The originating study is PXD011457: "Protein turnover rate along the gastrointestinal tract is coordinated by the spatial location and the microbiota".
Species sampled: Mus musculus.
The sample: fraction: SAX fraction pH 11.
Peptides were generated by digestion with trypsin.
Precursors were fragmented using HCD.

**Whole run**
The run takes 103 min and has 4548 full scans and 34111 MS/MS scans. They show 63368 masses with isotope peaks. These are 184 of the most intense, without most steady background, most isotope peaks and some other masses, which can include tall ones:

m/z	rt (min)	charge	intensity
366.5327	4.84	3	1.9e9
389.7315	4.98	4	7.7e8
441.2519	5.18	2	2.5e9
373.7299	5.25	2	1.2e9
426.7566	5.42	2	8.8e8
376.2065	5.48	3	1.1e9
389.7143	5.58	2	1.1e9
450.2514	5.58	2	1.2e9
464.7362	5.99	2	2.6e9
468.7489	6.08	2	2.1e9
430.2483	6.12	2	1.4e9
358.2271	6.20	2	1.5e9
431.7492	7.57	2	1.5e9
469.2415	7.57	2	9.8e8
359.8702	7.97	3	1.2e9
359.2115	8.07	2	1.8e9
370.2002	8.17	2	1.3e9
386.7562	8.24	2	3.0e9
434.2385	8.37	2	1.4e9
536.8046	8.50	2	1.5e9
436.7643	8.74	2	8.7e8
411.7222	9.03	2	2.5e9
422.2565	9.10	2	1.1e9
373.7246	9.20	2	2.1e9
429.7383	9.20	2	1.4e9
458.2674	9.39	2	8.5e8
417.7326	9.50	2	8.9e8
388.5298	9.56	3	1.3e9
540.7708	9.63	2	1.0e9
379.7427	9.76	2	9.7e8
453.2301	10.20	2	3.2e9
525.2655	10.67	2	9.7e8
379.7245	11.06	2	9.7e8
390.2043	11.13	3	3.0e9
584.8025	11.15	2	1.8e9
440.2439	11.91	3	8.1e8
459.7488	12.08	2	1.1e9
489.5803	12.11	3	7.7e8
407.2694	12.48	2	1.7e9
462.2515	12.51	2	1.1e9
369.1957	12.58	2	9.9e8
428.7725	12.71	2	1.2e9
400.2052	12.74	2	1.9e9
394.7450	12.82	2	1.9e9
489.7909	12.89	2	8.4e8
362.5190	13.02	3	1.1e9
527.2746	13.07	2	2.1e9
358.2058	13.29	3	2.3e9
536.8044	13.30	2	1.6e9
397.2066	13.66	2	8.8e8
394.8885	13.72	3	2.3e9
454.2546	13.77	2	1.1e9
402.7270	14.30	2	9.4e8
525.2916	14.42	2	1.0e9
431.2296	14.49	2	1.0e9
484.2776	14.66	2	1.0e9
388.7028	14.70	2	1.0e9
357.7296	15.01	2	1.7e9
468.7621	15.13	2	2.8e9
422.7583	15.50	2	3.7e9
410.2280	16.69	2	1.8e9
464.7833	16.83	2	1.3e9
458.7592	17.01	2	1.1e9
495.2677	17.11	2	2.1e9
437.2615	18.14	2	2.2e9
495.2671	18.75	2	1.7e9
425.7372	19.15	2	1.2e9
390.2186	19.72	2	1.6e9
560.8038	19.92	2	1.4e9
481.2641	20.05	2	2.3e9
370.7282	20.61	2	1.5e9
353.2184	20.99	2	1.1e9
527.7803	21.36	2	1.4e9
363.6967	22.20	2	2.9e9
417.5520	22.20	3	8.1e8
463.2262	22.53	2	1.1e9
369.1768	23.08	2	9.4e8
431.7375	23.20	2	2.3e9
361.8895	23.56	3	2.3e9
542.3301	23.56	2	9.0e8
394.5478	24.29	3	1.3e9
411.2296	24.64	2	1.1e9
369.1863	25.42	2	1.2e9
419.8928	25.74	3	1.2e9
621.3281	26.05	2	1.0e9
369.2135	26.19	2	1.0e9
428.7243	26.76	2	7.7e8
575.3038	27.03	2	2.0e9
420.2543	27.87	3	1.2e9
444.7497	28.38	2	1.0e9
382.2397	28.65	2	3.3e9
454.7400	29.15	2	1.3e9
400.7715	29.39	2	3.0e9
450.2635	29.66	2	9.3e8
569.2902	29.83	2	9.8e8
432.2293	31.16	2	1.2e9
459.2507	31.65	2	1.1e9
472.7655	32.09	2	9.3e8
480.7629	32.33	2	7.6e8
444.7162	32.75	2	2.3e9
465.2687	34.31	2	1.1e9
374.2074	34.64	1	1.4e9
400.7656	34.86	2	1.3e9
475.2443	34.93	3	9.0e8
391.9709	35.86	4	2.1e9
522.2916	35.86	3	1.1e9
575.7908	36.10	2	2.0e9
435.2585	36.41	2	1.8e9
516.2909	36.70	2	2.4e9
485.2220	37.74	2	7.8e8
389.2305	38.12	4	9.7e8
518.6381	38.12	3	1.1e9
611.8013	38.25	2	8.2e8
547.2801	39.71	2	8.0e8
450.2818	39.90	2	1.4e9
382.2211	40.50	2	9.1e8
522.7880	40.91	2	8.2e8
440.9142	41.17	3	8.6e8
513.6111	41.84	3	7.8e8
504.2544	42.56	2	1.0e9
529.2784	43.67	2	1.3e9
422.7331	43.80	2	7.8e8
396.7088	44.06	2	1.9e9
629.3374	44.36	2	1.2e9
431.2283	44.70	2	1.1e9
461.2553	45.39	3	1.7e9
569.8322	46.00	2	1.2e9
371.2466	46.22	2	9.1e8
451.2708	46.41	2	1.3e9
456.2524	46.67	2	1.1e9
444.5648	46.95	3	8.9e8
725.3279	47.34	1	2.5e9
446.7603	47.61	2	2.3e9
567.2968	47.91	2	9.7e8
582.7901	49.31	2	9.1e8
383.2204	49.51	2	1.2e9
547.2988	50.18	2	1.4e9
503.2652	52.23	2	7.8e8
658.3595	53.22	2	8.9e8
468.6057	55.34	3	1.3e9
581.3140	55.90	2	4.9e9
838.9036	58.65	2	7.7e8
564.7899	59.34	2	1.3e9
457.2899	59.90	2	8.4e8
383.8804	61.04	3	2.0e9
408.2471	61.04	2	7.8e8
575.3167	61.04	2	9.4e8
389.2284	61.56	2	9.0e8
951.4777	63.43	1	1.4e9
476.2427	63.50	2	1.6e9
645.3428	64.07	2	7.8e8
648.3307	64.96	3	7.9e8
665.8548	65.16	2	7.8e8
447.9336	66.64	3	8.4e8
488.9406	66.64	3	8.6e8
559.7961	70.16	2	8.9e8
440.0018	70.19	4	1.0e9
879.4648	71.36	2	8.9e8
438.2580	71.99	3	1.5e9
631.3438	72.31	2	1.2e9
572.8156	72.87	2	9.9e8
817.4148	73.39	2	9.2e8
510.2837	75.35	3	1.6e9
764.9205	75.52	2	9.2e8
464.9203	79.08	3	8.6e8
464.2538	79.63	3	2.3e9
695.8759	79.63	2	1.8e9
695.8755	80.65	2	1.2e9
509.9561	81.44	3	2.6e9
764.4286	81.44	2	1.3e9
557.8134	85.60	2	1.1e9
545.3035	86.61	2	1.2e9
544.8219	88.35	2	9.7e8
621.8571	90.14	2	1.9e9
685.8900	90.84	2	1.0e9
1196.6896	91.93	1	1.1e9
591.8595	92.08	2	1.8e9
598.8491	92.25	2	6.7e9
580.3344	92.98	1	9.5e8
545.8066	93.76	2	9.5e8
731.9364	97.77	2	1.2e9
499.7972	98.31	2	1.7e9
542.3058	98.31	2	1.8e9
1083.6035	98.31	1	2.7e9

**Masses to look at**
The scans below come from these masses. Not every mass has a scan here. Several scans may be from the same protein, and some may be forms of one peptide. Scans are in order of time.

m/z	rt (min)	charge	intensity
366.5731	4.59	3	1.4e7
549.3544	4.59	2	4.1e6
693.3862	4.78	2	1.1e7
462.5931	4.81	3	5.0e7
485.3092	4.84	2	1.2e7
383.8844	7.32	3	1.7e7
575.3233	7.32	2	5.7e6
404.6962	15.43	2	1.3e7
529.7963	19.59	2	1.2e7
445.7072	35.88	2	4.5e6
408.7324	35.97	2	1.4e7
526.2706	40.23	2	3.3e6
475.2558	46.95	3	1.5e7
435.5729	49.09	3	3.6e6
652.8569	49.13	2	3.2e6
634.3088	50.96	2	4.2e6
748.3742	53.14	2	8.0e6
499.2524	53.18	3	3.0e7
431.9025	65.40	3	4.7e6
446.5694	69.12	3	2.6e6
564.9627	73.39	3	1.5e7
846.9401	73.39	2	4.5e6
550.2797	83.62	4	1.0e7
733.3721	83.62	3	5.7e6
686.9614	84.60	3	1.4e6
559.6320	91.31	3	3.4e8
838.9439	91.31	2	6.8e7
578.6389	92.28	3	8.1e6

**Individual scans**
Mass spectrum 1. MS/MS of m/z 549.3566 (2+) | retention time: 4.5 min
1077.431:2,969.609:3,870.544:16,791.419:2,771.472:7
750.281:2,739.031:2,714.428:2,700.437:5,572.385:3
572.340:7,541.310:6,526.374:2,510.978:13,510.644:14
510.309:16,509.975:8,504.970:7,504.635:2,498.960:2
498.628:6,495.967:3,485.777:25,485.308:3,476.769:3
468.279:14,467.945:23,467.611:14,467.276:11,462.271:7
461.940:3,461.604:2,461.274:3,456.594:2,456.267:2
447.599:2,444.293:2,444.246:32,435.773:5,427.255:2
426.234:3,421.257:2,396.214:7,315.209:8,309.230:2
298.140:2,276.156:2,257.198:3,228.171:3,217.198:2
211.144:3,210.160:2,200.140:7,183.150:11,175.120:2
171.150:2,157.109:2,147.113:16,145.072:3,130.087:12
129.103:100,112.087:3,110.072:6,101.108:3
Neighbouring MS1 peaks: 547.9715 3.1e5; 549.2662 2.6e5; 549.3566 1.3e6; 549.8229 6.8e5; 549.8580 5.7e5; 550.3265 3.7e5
Labelled peaks: 147.113 = y1; 276.156 = y2; 444.246 = y4; 572.340 = y5; 700.437 = y6; 771.472 = y7; 870.544 = y8; 435.773 = y8(2+); 969.609 = y9; 485.308 = y9(2+); 228.171 = b2; 526.374 = b5; 129.103 = y1-H2O; 130.087 = y1-NH3; 426.234 = y4-H2O; 210.160 = b2-H2O; 211.144 = b2-NH3; 309.230 = b3-H2O; 101.108 = a1; 298.140 = int(PAE)
Suggested sequence: KVVAKKPAEK (confident)
Source protein: Large ribosomal subunit protein uL4 (Rpl4, Q9D8E6)

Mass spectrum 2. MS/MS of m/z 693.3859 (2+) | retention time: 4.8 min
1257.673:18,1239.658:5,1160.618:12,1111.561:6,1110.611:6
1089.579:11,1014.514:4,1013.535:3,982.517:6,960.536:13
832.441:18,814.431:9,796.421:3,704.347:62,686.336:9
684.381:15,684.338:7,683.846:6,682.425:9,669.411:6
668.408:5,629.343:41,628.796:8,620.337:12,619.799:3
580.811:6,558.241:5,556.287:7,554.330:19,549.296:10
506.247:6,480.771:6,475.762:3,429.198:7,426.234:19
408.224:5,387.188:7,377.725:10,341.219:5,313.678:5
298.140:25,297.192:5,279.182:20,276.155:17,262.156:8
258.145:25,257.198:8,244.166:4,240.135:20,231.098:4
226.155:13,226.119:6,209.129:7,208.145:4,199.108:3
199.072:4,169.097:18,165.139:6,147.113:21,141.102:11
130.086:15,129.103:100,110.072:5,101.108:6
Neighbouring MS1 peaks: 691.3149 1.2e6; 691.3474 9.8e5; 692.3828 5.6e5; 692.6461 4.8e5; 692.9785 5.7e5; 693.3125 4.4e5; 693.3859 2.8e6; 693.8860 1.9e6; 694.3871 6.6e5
Labelled peaks: 147.113 = y1; 276.155 = y2; 506.247 = y4; 704.347 = y6; 832.441 = y7; 960.536 = y8; 480.771 = y8(2+); 1089.579 = y9; 1160.618 = y10; 580.811 = y10(2+); 1257.673 = y11; 629.343 = y11(2+); 226.155 = b2; 297.192 = b3; 426.234 = b4; 554.330 = b5; 682.425 = b6; 1110.611 = b10; 1239.658 = b11; 620.337 = b11(2+); 129.103 = y1-H2O; 130.086 = y1-NH3; 258.145 = y2-H2O; 387.188 = y3-H2O; 686.336 = y6-H2O; 814.431 = y7-H2O; 208.145 = b2-H2O; 209.129 = b2-NH3; 279.182 = b3-H2O; 408.224 = b4-H2O; 101.108 = a1; 684.381 = p-H2O(2+); 141.102 = int(PA-CO); 169.097 = int(PA); 199.108 = int(PT); 231.098 = int(TE); 257.198 = int(KK); 298.140 = int(PAE); 429.198 = int(PTTE); 558.241 = int(PTTEE)
Suggested sequence: KPAEKKPTTEEK (confident)
Source protein: Large ribosomal subunit protein uL4 (Rpl4, Q9D8E6)

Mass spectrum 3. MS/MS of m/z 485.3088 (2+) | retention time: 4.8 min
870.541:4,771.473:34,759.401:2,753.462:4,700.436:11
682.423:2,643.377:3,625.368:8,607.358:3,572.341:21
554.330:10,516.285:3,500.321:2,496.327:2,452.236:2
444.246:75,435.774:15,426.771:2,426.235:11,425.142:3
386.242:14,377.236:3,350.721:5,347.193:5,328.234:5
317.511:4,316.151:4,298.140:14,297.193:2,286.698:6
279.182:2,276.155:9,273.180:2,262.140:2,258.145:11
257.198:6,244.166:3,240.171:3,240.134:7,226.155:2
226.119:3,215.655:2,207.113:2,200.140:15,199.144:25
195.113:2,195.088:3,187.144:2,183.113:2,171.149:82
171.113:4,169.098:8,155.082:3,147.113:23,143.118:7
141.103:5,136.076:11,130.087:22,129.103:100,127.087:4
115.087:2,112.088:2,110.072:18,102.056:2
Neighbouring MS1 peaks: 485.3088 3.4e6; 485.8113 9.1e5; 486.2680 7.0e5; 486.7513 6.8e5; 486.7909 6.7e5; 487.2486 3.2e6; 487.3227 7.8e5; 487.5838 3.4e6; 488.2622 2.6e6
Against scan 1, the neutral mass is about 128.10 Da lighter. Recurring here: scan 1's y1, y2, y4, y5, y6, y7, y8 and y8(2+).
Labelled peaks: 147.113 = y1; 276.155 = y2; 347.193 = y3; 444.246 = y4; 572.341 = y5; 700.436 = y6; 350.721 = y6(2+); 771.473 = y7; 386.242 = y7(2+); 870.541 = y8; 435.774 = y8(2+); 199.144 = b2; 129.103 = y1-H2O; 130.087 = y1-NH3; 258.145 = y2-H2O; 426.235 = y4-H2O; 554.330 = y5-H2O; 682.423 = y6-H2O; 753.462 = y7-H2O; 377.236 = y7-H2O(2+); 426.771 = y8-H2O(2+); 171.149 = a2; 141.103 = int(PA-CO); 143.118 = int(VA-CO); 169.098 = int(PA); 171.113 = int(VA); 200.140 = int(AK); 226.155 = int(KP); 257.198 = int(KK); 297.193 = int(KPA); 298.140 = int(PAE); 328.234 = int(AKK); 102.056 = immonium E
Suggested sequence: VVAKKPAEK (confident)
Source protein: Large ribosomal subunit protein uL4 (Rpl4, Q9D8E6)

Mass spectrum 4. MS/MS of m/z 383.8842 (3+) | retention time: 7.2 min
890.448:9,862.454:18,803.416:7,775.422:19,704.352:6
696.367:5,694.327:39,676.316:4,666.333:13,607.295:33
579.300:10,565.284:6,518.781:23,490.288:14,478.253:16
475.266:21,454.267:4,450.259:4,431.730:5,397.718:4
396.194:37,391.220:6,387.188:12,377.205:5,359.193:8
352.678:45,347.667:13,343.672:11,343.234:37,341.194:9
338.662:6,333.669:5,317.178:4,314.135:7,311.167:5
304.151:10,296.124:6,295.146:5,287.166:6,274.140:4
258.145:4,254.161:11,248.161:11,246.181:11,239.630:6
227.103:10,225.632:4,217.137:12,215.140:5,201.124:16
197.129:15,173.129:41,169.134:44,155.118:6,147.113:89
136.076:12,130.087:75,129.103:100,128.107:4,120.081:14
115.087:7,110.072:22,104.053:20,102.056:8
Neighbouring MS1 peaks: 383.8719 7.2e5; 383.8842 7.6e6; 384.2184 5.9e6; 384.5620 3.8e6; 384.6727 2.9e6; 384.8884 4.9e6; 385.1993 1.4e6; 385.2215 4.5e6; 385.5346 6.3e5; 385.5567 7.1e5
Labelled peaks: 147.113 = y1; 246.181 = y2; 343.234 = y3; 696.367 = y6; 475.266 = y8(2+); 317.178 = y8(3+); 518.781 = y9(2+); 201.124 = b2; 129.103 = y1-H2O; 130.087 = y1-NH3; 454.267 = y4-H2O; 287.166 = b5-H2O(2+); 173.129 = a2; 296.124 = int(SEP-H2O); 314.135 = int(SEP); 341.194 = int(SPR); 391.220 = int(PRH); 478.253 = int(SPRH); 607.295 = int(PRHSE); 704.352 = int(PRHSEP); 102.056 = immonium E; 110.072 = immonium H
Suggested sequence: ISPRHSEPVK (confident)
Source protein: DnaJ heat shock protein family (Hsp40) member C13 (Dnajc13, D4AFX7)

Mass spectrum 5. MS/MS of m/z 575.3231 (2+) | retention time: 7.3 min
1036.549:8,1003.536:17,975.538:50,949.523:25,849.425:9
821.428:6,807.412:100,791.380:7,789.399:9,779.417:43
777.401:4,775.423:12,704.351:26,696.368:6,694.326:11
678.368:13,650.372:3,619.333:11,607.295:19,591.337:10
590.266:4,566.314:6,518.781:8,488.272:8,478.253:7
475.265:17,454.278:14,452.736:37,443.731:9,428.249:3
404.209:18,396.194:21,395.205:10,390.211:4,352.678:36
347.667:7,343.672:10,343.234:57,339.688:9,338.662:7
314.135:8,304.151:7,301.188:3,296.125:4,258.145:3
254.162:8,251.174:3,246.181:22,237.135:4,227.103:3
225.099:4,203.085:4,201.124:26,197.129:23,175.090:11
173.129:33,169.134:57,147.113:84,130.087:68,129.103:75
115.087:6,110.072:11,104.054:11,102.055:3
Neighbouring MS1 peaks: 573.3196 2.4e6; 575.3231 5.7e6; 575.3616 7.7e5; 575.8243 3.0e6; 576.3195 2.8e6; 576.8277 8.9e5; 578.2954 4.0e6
Same neutral mass as scan 4, at another charge and at about the same time. Shared peaks include scan 4's b2, y1, y2, y3, y6, y8(2+) and y9(2+).
Labelled peaks: 147.113 = y1; 246.181 = y2; 343.234 = y3; 696.368 = y6; 949.523 = y8; 475.265 = y8(2+); 1036.549 = y9; 518.781 = y9(2+); 201.124 = b2; 454.278 = b4; 591.337 = b5; 678.368 = b6; 339.688 = b6(2+); 807.412 = b7; 404.209 = b7(2+); 452.736 = b8(2+); 1003.536 = b9; 129.103 = y1-H2O; 130.087 = y1-NH3; 789.399 = b7-H2O; 395.205 = b7-H2O(2+); 443.731 = b8-H2O(2+); 173.129 = a2; 650.372 = a6; 779.417 = a7; 975.538 = a9; 566.314 = p-H2O(2+); 169.134 = int(PV-CO); 197.129 = int(PV); 225.099 = int(HS); 227.103 = int(EP); 254.162 = int(PR); 296.125 = int(SEP-H2O); 314.135 = int(SEP); 478.253 = int(SPRH); 607.295 = int(PRHSE); 704.351 = int(PRHSEP); 102.055 = immonium E; 110.072 = immonium H
Suggested sequence: ISPRHSEPVK (confident)
Source protein: DnaJ heat shock protein family (Hsp40) member C13 (Dnajc13, D4AFX7)

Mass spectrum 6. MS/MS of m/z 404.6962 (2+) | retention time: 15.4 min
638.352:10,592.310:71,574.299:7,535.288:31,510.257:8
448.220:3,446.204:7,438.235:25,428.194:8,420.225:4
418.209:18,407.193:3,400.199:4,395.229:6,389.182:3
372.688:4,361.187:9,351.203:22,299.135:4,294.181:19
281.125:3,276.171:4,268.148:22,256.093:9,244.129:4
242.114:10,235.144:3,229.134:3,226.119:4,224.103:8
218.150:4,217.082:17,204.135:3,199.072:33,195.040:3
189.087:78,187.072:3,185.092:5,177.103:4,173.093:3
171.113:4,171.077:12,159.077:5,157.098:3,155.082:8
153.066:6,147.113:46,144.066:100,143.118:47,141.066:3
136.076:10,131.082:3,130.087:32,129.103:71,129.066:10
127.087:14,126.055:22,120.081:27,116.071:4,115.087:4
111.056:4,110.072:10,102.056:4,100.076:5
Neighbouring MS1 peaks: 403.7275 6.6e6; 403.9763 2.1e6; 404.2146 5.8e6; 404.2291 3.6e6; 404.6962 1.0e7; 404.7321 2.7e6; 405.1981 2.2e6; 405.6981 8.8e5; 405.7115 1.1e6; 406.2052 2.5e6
Labelled peaks: 147.113 = y1; 294.181 = y2; 351.203 = y3; 438.235 = y4; 535.288 = y5; 268.148 = y5(2+); 592.310 = y6; 217.082 = b2; 129.103 = y1-H2O; 130.087 = y1-NH3; 276.171 = y2-H2O; 420.225 = y4-H2O; 574.299 = y6-H2O; 199.072 = b2-H2O; 256.093 = b3-H2O; 189.087 = a2; 127.087 = int(GP-CO); 131.082 = int(TG-CO); 141.066 = int(TG-H2O); 155.082 = int(GP); 157.098 = int(PS-CO); 159.077 = int(TG); 185.092 = int(PS); 224.103 = int(GPS-H2O); 242.114 = int(GPS); 299.135 = int(GPSG); 389.182 = int(PSGF); 120.081 = immonium F
Suggested sequence: DTGPSGFK (confident)
Source protein: Solute carrier family 12 member 7 (Slc12a7, Q9WVL3)

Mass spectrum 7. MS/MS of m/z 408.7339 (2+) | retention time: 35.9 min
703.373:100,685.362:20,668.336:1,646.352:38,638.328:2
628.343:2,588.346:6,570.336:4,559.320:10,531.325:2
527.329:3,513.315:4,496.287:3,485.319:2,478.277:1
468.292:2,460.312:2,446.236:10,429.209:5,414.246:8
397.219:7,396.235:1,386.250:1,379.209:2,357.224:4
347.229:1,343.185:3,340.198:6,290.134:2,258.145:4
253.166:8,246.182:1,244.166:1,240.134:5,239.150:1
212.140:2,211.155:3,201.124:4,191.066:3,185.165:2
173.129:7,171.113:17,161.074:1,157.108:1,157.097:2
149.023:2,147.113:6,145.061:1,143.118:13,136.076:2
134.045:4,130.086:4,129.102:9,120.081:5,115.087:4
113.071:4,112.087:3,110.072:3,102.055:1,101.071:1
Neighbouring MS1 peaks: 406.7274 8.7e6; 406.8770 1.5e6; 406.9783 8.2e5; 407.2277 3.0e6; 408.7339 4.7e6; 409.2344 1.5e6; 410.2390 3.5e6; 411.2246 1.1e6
Labelled peaks: 134.045 = y1; 191.066 = y2; 290.134 = y3; 446.236 = y4; 559.320 = y5; 646.352 = y6; 703.373 = y7; 171.113 = b2; 258.145 = b3; 527.329 = b5; 429.209 = y4-NH3; 628.343 = y6-H2O; 685.362 = y7-H2O; 343.185 = y7-H2O(2+); 240.134 = b3-H2O; 143.118 = a2; 129.102 = int(VG-CO); 145.061 = int(GS); 157.097 = int(VG); 173.129 = int(SL-CO); 201.124 = int(SL); 357.224 = int(SLR); 414.246 = int(GSLR); 112.087 = immonium R-NH3
Suggested sequence: LGSLRVGD (confident)
Source protein: Mitochondrial amidoxime reducing component 2 (Mtarc2, Q922Q1)

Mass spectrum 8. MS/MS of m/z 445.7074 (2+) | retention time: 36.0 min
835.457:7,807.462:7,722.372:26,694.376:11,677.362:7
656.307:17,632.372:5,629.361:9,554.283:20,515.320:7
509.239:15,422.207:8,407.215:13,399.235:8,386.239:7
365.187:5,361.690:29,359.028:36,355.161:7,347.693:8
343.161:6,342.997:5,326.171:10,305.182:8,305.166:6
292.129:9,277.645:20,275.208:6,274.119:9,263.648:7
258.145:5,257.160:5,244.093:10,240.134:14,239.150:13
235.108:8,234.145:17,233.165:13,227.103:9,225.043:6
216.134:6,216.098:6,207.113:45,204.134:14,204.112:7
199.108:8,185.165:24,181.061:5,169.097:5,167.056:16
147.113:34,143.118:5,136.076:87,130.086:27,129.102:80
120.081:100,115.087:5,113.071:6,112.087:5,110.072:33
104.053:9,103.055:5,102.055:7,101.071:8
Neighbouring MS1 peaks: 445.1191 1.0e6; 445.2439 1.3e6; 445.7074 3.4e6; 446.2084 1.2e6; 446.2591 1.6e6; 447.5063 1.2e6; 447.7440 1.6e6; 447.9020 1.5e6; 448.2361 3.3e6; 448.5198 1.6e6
Labelled peaks: 147.113 = y1; 234.145 = y2; 365.187 = y3; 422.207 = y4; 509.239 = y5; 656.307 = y6; 235.108 = b2; 129.102 = y1-H2O; 130.086 = y1-NH3; 216.134 = y2-H2O; 207.113 = a2; 274.119 = int(FSG-H2O); 292.129 = int(FSG); 104.053 = immonium M; 120.081 = immonium F; 136.076 = immonium Y
Suggested sequence: AYFSGMSK (confident)
Source protein: 5-aminolevulinate synthase, non-specific, mitochondrial (Alas1, Q8VC19)

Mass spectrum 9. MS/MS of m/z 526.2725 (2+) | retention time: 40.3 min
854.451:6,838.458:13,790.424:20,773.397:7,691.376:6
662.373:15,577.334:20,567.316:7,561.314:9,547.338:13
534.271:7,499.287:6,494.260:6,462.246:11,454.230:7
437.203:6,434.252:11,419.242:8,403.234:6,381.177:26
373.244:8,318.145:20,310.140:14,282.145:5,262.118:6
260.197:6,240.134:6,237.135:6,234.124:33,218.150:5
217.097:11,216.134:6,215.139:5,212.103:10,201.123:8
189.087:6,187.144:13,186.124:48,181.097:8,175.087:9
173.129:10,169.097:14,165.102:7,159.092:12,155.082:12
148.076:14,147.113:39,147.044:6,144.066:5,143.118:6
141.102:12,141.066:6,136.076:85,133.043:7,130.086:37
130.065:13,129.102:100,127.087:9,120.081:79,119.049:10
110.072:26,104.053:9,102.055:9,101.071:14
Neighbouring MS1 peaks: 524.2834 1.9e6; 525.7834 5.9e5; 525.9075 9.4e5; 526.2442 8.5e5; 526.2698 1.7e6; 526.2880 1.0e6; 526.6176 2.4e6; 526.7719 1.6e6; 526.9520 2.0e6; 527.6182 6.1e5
Labelled peaks: 147.113 = y1; 434.252 = y3; 547.338 = y4; 790.424 = y6; 262.118 = b2; 129.102 = y1-H2O; 130.086 = y1-NH3; 773.397 = y6-NH3; 234.124 = a2; 101.071 = immonium Q; 104.053 = immonium M; 120.081 = immonium F
Suggested sequence: NFQDIMRK (confident)
Source protein: 5-aminolevulinate synthase, non-specific, mitochondrial (Alas1, Q8VC19)

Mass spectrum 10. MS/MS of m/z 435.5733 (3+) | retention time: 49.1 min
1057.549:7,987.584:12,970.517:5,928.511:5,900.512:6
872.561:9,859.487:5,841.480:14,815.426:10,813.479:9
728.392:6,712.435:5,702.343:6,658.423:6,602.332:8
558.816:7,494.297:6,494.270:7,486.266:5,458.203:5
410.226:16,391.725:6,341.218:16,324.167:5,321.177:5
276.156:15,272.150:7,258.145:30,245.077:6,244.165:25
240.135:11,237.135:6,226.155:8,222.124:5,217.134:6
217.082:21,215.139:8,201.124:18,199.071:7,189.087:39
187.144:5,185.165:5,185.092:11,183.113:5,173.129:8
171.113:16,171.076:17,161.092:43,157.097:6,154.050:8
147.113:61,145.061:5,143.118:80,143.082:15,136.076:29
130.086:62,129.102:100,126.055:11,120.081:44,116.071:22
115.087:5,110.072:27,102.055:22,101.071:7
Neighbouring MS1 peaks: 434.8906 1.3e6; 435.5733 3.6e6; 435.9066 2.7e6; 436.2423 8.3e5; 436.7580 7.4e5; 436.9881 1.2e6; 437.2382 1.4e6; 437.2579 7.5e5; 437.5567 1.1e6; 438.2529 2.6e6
Labelled peaks: 147.113 = y1; 276.156 = y2; 658.423 = y5; 872.561 = y7; 987.584 = y8; 494.297 = y8(2+); 558.816 = y9(2+); 602.332 = y10(2+); 189.087 = b2; 129.102 = y1-H2O; 130.086 = y1-NH3; 258.145 = y2-H2O; 171.076 = b2-H2O; 161.092 = a2; 486.266 = int(DTIR); 102.055 = immonium E
Suggested sequence: TSEDTIRLIEK (confident)
Source protein: Ribosome-recycling factor, mitochondrial (Mrrf, Q9D6S7)

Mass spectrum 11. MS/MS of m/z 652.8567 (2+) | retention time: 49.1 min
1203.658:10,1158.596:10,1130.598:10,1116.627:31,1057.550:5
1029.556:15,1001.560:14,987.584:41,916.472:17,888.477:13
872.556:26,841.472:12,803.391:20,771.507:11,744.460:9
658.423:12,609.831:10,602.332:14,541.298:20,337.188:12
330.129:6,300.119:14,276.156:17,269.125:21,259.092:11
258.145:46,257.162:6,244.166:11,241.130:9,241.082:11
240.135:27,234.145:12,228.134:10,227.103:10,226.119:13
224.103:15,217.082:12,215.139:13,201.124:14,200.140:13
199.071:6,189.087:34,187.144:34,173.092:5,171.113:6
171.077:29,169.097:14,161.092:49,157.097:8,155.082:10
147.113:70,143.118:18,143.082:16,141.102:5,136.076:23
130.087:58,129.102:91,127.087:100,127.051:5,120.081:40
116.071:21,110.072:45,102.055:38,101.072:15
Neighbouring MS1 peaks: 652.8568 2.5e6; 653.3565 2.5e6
Same neutral mass as scan 10, at another charge and at about the same time. The peaks in common include scan 10's b2, y1, y2, y5, y7, y8 and y10(2+).
Labelled peaks: 147.113 = y1; 276.156 = y2; 658.423 = y5; 771.507 = y6; 872.556 = y7; 987.584 = y8; 1116.627 = y9; 1203.658 = y10; 602.332 = y10(2+); 189.087 = b2; 803.391 = b7; 916.472 = b8; 1029.556 = b9; 1158.596 = b10; 129.102 = y1-H2O; 130.087 = y1-NH3; 258.145 = y2-H2O; 171.077 = b2-H2O; 300.119 = b3-H2O; 161.092 = a2; 888.477 = a8; 1001.560 = a9; 1130.598 = a10; 102.055 = immonium E
Suggested sequence: TSEDTIRLIEK (confident)
Source protein: Ribosome-recycling factor, mitochondrial (Mrrf, Q9D6S7)

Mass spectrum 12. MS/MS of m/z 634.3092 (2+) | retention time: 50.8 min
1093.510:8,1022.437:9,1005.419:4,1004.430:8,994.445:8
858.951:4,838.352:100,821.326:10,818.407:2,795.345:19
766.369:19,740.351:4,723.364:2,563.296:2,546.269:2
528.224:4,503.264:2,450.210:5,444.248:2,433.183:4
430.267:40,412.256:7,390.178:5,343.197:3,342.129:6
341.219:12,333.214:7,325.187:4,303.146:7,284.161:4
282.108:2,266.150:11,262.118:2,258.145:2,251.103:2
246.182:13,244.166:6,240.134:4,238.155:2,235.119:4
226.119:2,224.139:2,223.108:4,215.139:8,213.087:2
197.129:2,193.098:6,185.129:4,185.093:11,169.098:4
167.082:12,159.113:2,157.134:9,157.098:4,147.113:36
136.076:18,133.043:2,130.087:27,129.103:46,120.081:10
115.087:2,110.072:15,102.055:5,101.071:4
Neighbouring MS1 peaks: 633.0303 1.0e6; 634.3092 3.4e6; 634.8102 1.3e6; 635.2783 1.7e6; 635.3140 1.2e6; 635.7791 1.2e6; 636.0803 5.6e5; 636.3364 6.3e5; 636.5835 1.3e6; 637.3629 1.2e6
Labelled peaks: 147.113 = y1; 246.182 = y2; 333.214 = y3; 430.267 = y4; 818.407 = y7; 450.210 = b3; 563.296 = b4; 838.352 = b6; 1022.437 = b8; 129.103 = y1-H2O; 130.087 = y1-NH3; 412.256 = y4-H2O; 433.183 = b3-NH3; 546.269 = b4-NH3; 821.326 = b6-NH3; 1004.430 = b8-H2O; 1005.419 = b8-NH3; 994.445 = a8; 157.098 = int(PS-CO); 167.082 = int(PS-H2O); 185.093 = int(PS); 213.087 = int(DP); 266.150 = int(PSV-H2O); 284.161 = int(PSV); 133.043 = immonium C(cam); 136.076 = immonium Y
Suggested sequence: [Carbamyl]-SYRLC[Carbamidomethyl]DPSVK (probable)
Source protein: Mitochondrial amidoxime reducing component 2 (Mtarc2, Q922Q1)

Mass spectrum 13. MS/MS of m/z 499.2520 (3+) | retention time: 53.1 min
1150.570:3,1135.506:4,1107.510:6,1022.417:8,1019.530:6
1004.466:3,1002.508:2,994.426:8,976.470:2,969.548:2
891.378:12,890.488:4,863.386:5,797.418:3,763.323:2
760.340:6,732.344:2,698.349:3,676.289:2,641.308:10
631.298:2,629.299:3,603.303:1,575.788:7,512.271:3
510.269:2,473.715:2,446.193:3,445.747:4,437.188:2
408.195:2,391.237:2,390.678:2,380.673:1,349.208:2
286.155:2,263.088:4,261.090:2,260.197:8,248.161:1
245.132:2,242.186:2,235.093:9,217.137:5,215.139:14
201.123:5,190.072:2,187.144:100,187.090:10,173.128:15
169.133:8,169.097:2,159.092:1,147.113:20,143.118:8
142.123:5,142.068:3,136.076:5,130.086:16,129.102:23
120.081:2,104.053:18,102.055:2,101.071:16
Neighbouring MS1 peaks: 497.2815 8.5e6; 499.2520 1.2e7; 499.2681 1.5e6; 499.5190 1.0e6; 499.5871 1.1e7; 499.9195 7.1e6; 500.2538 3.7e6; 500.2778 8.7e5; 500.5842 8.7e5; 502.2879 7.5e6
Labelled peaks: 147.113 = y1; 260.197 = y2; 391.237 = y3; 890.488 = y7; 445.747 = y7(2+); 1019.530 = y8; 510.269 = y8(2+); 1150.570 = y9; 575.788 = y9(2+); 641.308 = y10(2+); 215.139 = b2; 129.102 = y1-H2O; 130.086 = y1-NH3; 242.186 = y2-H2O; 1002.508 = y8-NH3; 187.144 = a2; 217.137 = int(LM-CO); 235.093 = int(MM-CO); 245.132 = int(LM); 261.090 = int(ME); 263.088 = int(MM); 101.071 = immonium Q; 102.055 = immonium E; 104.053 = immonium M
Suggested sequence: TLMMEQRSQMLK (confident)
Source protein: Solute carrier family 12 member 7 (Slc12a7, Q9WVL3)

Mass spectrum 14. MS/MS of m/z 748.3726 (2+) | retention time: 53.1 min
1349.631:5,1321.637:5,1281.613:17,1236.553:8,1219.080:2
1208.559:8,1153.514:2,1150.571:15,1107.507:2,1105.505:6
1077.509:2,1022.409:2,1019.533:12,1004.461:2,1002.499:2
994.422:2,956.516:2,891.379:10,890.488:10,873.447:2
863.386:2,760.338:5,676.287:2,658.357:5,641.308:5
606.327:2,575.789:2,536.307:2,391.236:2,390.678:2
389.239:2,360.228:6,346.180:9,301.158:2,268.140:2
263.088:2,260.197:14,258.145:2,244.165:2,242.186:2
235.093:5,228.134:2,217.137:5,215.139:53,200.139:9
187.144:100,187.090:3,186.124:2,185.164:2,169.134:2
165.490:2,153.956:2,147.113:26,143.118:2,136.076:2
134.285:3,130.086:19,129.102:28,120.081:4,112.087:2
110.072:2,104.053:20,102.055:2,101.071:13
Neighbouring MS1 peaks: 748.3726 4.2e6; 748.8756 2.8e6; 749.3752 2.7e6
The same neutral mass as scan 13, in a different charge state and at about the same time. Recurring here: that scan's y1, y2, y3, y7, y8, y9, y9(2+) and y10(2+).
Labelled peaks: 147.113 = y1; 260.197 = y2; 391.236 = y3; 606.327 = y5; 890.488 = y7; 1019.533 = y8; 1150.571 = y9; 575.789 = y9(2+); 1281.613 = y10; 641.308 = y10(2+); 215.139 = b2; 346.180 = b3; 1105.505 = b9; 1236.553 = b10; 1349.631 = b11; 129.102 = y1-H2O; 130.086 = y1-NH3; 242.186 = y2-H2O; 1002.499 = y8-NH3; 187.144 = a2; 1208.559 = a10; 1321.637 = a11; 235.093 = int(MM-CO); 263.088 = int(MM); 101.071 = immonium Q; 102.055 = immonium E; 104.053 = immonium M; 112.087 = immonium R-NH3
Suggested sequence: TLMMEQRSQMLK (confident)
Source protein: Solute carrier family 12 member 7 (Slc12a7, Q9WVL3)

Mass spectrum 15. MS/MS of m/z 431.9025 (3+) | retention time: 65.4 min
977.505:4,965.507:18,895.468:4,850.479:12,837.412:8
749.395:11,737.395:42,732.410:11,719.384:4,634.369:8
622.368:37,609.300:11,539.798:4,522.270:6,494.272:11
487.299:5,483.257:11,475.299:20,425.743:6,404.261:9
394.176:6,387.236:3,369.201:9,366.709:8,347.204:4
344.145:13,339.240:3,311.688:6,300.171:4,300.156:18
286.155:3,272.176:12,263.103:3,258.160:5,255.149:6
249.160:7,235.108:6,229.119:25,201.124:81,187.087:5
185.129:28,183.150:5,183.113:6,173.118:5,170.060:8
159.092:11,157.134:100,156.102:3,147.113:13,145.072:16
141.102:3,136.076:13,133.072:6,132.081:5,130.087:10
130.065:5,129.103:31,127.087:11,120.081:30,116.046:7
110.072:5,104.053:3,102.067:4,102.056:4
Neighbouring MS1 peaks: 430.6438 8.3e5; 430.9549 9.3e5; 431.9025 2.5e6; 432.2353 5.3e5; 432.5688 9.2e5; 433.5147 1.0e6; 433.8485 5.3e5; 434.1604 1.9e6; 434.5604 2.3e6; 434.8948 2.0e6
Labelled peaks: 147.113 = y1; 394.176 = y3; 522.270 = y4; 732.410 = y6; 366.709 = y6(2+); 895.468 = y7; 286.155 = b2; 129.103 = y1-H2O; 130.087 = y1-NH3; 258.160 = a2; 136.076 = immonium Y; 159.092 = immonium W
Suggested sequence: VWIYPIKSC[Carbamidomethyl]K (probable)
Source protein: Mitochondrial amidoxime reducing component 2 (Mtarc2, Q922Q1)

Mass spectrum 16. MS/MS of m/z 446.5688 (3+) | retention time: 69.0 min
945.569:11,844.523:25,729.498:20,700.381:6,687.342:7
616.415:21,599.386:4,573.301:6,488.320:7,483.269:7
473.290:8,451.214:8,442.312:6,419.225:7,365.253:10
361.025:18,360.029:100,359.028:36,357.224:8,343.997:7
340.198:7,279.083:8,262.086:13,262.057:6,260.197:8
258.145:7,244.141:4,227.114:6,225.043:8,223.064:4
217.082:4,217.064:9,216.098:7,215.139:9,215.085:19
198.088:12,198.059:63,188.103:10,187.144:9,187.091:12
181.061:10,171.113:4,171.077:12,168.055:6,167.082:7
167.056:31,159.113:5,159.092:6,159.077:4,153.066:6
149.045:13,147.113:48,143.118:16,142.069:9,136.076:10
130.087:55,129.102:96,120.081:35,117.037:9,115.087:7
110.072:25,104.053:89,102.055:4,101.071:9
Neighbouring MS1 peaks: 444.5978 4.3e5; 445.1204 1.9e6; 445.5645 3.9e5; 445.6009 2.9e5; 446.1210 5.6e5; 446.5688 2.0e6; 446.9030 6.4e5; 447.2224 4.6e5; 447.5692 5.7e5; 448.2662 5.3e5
Labelled peaks: 147.113 = y1; 260.197 = y2; 187.144 = y3(2+); 616.415 = y5; 729.498 = y6; 365.253 = y6(2+); 844.523 = y7; 945.569 = y8; 473.290 = y8(2+); 279.083 = b2; 129.102 = y1-H2O; 130.087 = y1-NH3; 599.386 = y5-NH3; 215.085 = b2-CH4SO; 357.224 = int(LSR); 104.053 = immonium M
Suggested sequence: MM[Oxidation]NTDLSRILK (possible) / M[Oxidation]MNTDLSRILK (unlikely)
The peaks do not settle the modification site.
Source protein: Large ribosomal subunit protein uL4 (Rpl4, Q9D8E6)

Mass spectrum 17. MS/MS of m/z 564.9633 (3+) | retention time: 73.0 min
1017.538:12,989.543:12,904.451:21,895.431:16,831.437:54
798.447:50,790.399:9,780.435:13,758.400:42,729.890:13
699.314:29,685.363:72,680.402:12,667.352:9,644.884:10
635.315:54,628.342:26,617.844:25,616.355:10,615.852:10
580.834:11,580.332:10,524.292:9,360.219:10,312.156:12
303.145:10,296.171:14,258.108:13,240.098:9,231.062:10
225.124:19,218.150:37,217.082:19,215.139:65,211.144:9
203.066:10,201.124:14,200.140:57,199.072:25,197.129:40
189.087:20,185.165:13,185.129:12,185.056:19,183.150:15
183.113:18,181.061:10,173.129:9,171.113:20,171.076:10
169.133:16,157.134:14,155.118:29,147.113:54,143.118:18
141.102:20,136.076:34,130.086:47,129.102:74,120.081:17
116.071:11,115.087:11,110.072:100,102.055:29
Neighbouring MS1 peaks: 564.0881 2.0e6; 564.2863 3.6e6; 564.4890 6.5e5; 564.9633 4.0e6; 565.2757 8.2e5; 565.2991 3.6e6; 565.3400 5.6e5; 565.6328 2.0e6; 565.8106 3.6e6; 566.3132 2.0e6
Labelled peaks: 699.314 = y5; 895.431 = y7; 790.399 = y14(2+); 171.113 = b2; 798.447 = b8; 635.315 = y5-CH4SO; 831.437 = y7-CH4SO; 758.400 = y14-CH4SO(2+); 143.118 = a2; 136.076 = immonium Y
Suggested sequence: LGSLRVGDPVYRM[Oxidation]VD (probable)
Source protein: Mitochondrial amidoxime reducing component 2 (Mtarc2, Q922Q1)

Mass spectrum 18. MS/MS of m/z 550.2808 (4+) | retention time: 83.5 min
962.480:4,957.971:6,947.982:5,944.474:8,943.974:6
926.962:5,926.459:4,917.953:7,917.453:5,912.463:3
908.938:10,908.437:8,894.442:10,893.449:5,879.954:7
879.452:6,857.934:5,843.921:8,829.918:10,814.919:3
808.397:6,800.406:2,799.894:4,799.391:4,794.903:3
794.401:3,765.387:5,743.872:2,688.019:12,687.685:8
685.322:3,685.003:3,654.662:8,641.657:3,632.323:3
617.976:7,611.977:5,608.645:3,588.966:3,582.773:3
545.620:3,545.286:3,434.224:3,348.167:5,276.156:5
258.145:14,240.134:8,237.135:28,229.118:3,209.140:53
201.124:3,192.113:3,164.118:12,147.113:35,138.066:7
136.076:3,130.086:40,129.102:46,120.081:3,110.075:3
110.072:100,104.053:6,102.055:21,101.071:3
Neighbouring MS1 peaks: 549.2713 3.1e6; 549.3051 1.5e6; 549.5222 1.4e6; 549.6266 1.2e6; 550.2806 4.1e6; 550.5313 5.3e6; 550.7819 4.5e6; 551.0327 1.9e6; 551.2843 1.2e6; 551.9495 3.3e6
Labelled peaks: 147.113 = y1; 276.156 = y2; 434.224 = y4; 765.387 = y7; 654.662 = y17(3+); 687.685 = y18(3+); 237.135 = b2; 582.773 = b10(2+); 545.286 = b14(3+); 588.966 = b15(3+); 926.459 = b16(2+); 617.976 = b16(3+); 641.657 = b17(3+); 129.102 = y1-H2O; 130.086 = y1-NH3; 258.145 = y2-H2O; 348.167 = b3-H2O; 917.453 = b16-H2O(2+); 917.953 = b16-NH3(2+); 209.140 = a2; 201.124 = int(SL); 229.118 = int(VE); 101.071 = immonium Q; 102.055 = immonium E; 104.053 = immonium M; 110.072 = immonium H; 545.620 = b14(3+)+i; 688.019 = y18(3+)+i; 926.962 = b16(2+)+i
Suggested sequence: HVEAQRAEENIRSLMSAEK (confident)
Source protein: Solute carrier family 12 member 7 (Slc12a7, Q9WVL3)

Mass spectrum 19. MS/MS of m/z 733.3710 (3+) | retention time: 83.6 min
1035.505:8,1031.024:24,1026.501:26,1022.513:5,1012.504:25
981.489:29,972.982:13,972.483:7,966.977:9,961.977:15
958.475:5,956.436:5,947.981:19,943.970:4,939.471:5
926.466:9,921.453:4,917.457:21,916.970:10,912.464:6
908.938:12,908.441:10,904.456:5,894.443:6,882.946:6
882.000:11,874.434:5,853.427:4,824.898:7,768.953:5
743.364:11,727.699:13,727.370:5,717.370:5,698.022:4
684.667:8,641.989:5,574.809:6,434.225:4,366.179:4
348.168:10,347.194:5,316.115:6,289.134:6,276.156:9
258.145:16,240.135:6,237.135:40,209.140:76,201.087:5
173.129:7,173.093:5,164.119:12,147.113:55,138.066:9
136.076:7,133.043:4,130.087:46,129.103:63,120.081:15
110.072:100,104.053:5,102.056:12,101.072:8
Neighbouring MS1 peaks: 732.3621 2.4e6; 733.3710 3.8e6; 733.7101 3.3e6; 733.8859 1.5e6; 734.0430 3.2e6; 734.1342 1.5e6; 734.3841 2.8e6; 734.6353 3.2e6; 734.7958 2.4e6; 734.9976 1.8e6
Same neutral mass as scan 18, at another charge and at about the same time. The peaks in common include scan 18's b2, b16(2+), y1, y2 and y4.
Labelled peaks: 147.113 = y1; 276.156 = y2; 347.194 = y3; 434.225 = y4; 574.809 = y10(2+); 916.970 = y16(2+); 981.489 = y17(2+); 1031.024 = y18(2+); 237.135 = b2; 366.179 = b3; 921.453 = b8; 717.370 = b12(2+); 882.946 = b15(2+); 926.466 = b16(2+); 961.977 = b17(2+); 1026.501 = b18(2+); 129.103 = y1-H2O; 130.087 = y1-NH3; 258.145 = y2-H2O; 904.456 = y8-NH3; 972.483 = y17-H2O(2+); 972.982 = y17-NH3(2+); 1022.513 = y18-NH3(2+); 348.168 = b3-H2O; 874.434 = b15-NH3(2+); 917.457 = b16-H2O(2+); 209.140 = a2; 727.370 = p-H2O(3+); 727.699 = p-NH3(3+); 173.093 = int(EA-CO); 201.087 = int(EA); 101.072 = immonium Q; 102.056 = immonium E; 104.053 = immonium M; 110.072 = immonium H
Suggested sequence: HVEAQRAEENIRSLMSAEK (confident)
Source protein: Solute carrier family 12 member 7 (Slc12a7, Q9WVL3)

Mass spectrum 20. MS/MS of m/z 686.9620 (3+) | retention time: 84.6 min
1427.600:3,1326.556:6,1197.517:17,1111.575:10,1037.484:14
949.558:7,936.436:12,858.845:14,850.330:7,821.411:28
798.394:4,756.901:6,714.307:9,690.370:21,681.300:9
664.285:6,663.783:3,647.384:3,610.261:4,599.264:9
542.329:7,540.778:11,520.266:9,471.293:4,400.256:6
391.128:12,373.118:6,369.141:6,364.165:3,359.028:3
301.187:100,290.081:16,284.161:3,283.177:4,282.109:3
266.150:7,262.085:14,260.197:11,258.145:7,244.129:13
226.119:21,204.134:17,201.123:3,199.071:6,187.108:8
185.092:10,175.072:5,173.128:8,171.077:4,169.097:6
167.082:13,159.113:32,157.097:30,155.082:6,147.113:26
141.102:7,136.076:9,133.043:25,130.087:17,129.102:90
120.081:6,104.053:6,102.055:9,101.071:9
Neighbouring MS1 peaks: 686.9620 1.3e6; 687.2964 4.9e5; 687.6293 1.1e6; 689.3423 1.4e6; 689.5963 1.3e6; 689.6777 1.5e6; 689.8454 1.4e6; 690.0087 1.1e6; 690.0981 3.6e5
Labelled peaks: 147.113 = y1; 204.134 = y2; 364.165 = y3; 520.266 = y4; 690.370 = y6; 821.411 = y7; 936.436 = y8; 1037.484 = y9; 1197.517 = y10; 599.264 = y10(2+); 1326.556 = y11; 663.783 = y11(2+); 1427.600 = y12; 714.307 = y12(2+); 858.845 = y14(2+); 157.097 = b2; 244.129 = b3; 130.087 = y1-NH3; 187.108 = y2-NH3; 850.330 = y14-NH3(2+); 226.119 = b3-H2O; 129.102 = a2; 262.085 = int(C[Carbamidomethyl]T); 290.081 = int(C[Carbamidomethyl]E); 373.118 = int(C[Carbamidomethyl]ET-H2O); 391.128 = int(C[Carbamidomethyl]ET); 102.055 = immonium E; 104.053 = immonium M; 133.043 = immonium C(cam)
Suggested sequence: GVSVC[Carbamidomethyl]ETEC[Carbamidomethyl]TDMGLRC[Carbamidomethyl]GK (confident)
Source protein: Mitochondrial amidoxime reducing component 2 (Mtarc2, Q922Q1)

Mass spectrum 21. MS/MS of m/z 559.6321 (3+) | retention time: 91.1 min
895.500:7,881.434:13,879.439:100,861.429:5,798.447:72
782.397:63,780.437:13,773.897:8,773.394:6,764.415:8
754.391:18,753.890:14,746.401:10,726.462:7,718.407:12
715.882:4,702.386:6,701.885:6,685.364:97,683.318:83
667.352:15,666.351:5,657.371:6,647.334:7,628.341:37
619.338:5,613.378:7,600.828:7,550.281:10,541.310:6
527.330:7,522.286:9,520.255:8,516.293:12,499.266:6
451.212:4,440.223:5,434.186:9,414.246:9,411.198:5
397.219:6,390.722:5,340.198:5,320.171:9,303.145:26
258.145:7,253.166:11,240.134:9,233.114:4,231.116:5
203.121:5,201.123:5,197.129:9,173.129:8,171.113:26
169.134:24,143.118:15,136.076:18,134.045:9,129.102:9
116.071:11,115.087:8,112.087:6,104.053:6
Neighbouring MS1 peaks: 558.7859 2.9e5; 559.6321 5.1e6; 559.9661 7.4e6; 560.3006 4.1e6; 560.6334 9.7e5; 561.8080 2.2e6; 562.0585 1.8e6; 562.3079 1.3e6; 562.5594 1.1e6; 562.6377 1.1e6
Against scan 17, this peptide measures about 15.99 Da lighter. The peaks in common include scan 17's b2 and b8. Moved by the same mass: scan 17's y5 to 683.318, y7 to 879.439.
Labelled peaks: 134.045 = y1; 233.114 = y2; 520.255 = y4; 683.318 = y5; 879.439 = y7; 440.223 = y7(2+); 753.890 = y13(2+); 171.113 = b2; 258.145 = b3; 527.330 = b5; 798.447 = b8; 895.500 = b9; 657.371 = b12(2+); 861.429 = y7-H2O; 773.394 = y14-H2O(2+); 240.134 = b3-H2O; 780.437 = b8-H2O; 390.722 = b8-H2O(2+); 143.118 = a2; 169.134 = int(PV-CO); 173.129 = int(SL-CO); 197.129 = int(PV); 201.123 = int(SL); 203.121 = int(MV-CO); 231.116 = int(MV); 320.171 = int(YR); 414.246 = int(GSLR); 451.212 = int(YRM); 516.293 = int(PVYR); 550.281 = int(VYRM); 647.334 = int(PVYRM); 746.401 = int(PVYRMV); 104.053 = immonium M; 112.087 = immonium R-NH3; 136.076 = immonium Y; 754.391 = y13(2+)+i; 773.897 = y14-H2O(2+)+i
Suggested sequence: LGSLRVGDPVYRMVD (confident)
Source protein: Mitochondrial amidoxime reducing component 2 (Mtarc2, Q922Q1)

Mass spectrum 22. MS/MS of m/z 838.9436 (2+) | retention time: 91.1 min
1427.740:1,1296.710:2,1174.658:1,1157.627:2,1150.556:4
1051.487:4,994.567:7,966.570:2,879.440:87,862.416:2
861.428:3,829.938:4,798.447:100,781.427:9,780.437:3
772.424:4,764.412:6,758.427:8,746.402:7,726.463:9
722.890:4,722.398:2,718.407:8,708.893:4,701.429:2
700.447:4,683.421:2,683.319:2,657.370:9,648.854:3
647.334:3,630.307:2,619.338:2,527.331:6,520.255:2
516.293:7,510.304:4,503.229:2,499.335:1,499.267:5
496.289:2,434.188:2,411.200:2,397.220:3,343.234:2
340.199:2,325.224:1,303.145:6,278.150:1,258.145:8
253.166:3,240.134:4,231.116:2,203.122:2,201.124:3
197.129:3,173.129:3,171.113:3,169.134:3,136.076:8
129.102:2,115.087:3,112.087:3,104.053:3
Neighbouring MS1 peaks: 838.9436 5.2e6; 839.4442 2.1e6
The same neutral mass as scan 21, at another charge and at about the same time. Shared peaks include that scan's b2, b3, b5, b8, b12(2+), y4, y5 and y7.
Labelled peaks: 520.255 = y4; 683.319 = y5; 879.440 = y7; 1051.487 = y9; 1150.556 = y10; 171.113 = b2; 258.145 = b3; 527.331 = b5; 683.421 = b7; 798.447 = b8; 994.567 = b10; 1157.627 = b11; 657.370 = b12(2+); 722.890 = b13(2+); 772.424 = b14(2+); 503.229 = y4-NH3; 861.428 = y7-H2O; 862.416 = y7-NH3; 240.134 = b3-H2O; 510.304 = b5-NH3; 780.437 = b8-H2O; 781.427 = b8-NH3; 1296.710 = b12-NH3; 648.854 = b12-NH3(2+); 1427.740 = b13-NH3; 499.335 = a5; 966.570 = a10; 829.938 = p-H2O(2+); 169.134 = int(PV-CO); 173.129 = int(SL-CO); 197.129 = int(PV); 201.124 = int(SL); 203.122 = int(MV-CO); 231.116 = int(MV); 516.293 = int(PVYR); 647.334 = int(PVYRM); 746.402 = int(PVYRMV); 104.053 = immonium M; 112.087 = immonium R-NH3; 136.076 = immonium Y
Suggested sequence: LGSLRVGDPVYRMVD (confident)
Source protein: Mitochondrial amidoxime reducing component 2 (Mtarc2, Q922Q1)

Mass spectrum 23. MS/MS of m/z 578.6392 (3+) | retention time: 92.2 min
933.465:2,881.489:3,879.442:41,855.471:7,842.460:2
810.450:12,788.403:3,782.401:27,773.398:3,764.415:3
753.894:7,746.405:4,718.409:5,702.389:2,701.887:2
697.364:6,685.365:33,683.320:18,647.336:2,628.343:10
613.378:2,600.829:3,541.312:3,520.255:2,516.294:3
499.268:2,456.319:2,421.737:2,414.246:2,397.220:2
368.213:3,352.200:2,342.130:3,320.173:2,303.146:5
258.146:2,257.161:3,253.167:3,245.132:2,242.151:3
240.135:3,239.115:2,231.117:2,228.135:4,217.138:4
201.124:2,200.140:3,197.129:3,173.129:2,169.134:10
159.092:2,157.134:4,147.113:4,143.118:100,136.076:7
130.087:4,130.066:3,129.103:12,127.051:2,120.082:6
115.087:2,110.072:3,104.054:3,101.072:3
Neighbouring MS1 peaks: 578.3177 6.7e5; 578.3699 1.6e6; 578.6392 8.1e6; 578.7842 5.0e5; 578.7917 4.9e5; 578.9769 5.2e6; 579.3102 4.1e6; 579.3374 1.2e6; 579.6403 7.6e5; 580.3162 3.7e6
Labelled peaks: 520.255 = y4; 683.320 = y5; 879.442 = y7; 753.894 = y13(2+); 228.135 = b2; 855.471 = b8; 773.398 = y14-H2O(2+); 143.118 = a1; 200.140 = a2; 169.134 = int(PV-CO); 173.129 = int(SL-CO); 197.129 = int(PV); 201.124 = int(SL); 231.117 = int(MV); 240.135 = int(GSL-H2O); 258.146 = int(GSL); 320.173 = int(YR); 414.246 = int(GSLR); 516.294 = int(PVYR); 647.336 = int(PVYRM); 746.405 = int(PVYRMV); 104.054 = immonium M; 136.076 = immonium Y
Suggested sequence: [Carbamidomethyl]-LGSLRVGDPVYRMVD (possible)
Source protein: Mitochondrial amidoxime reducing component 2 (Mtarc2, Q922Q1), if the peptide is right

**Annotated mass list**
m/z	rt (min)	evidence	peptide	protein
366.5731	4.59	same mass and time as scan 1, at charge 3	KVVAKKPAEK	Rpl4
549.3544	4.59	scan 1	KVVAKKPAEK	Rpl4
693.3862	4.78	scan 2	KPAEKKPTTEEK	Rpl4
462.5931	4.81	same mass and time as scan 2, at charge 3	KPAEKKPTTEEK	Rpl4
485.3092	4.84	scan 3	VVAKKPAEK	Rpl4
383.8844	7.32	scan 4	ISPRHSEPVK	Dnajc13
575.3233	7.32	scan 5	ISPRHSEPVK	Dnajc13
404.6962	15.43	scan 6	DTGPSGFK	Slc12a7
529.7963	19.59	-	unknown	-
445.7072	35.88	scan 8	AYFSGMSK	Alas1
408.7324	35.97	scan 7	LGSLRVGD	Mtarc2
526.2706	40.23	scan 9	NFQDIMRK	Alas1
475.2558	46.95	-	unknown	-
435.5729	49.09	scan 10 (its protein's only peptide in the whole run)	TSEDTIRLIEK	Mrrf (rests on one peptide)
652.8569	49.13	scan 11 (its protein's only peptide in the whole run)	TSEDTIRLIEK	Mrrf (rests on one peptide)
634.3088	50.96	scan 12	[Carbamyl]-SYRLC[Carbamidomethyl]DPSVK	Mtarc2
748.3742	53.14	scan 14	TLMMEQRSQMLK	Slc12a7
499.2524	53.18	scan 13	TLMMEQRSQMLK	Slc12a7
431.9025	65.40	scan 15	VWIYPIKSC[Carbamidomethyl]K	Mtarc2
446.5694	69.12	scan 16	MM[Oxidation]NTDLSRILK (site uncertain)	Rpl4
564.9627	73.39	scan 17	LGSLRVGDPVYRM[Oxidation]VD	Mtarc2
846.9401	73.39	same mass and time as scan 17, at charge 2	LGSLRVGDPVYRM[Oxidation]VD	Mtarc2
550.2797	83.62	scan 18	HVEAQRAEENIRSLMSAEK	Slc12a7
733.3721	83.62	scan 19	HVEAQRAEENIRSLMSAEK	Slc12a7
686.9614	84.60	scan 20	GVSVC[Carbamidomethyl]ETEC[Carbamidomethyl]TDMGLRC[Carbamidomethyl]GK	Mtarc2
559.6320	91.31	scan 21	LGSLRVGDPVYRMVD	Mtarc2
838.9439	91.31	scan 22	LGSLRVGDPVYRMVD	Mtarc2
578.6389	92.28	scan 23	[Carbamidomethyl]-LGSLRVGDPVYRMVD (only a guess)	Mtarc2, if the peptide is right

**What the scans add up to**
- Scans 1, 2, 3 and 16: 4 peptides of Large ribosomal subunit protein uL4 (Rpl4, Q9D8E6). These scans cover residues 284-294 and 399-415 of its 419 residues.
- Scans 6, 13, 14, 18 and 19: 3 peptides of Solute carrier family 12 member 7 (Slc12a7, Q9WVL3). These scans cover residues 739-757, 926-937 and 995-1002 of its 1083 residues.
- Scans 7, 12, 15, 17, 20, 21 and 22: 5 peptides of Mitochondrial amidoxime reducing component 2 (Mtarc2, Q922Q1). These scans cover residues 60-87, 297-306 and 324-338 of its 338 residues. Scan 23 may belong here too.
- Scans 8 and 9: 2 peptides of 5-aminolevulinate synthase, non-specific, mitochondrial (Alas1, Q8VC19). These scans cover residues 171-178 and 629-636 of its 642 residues.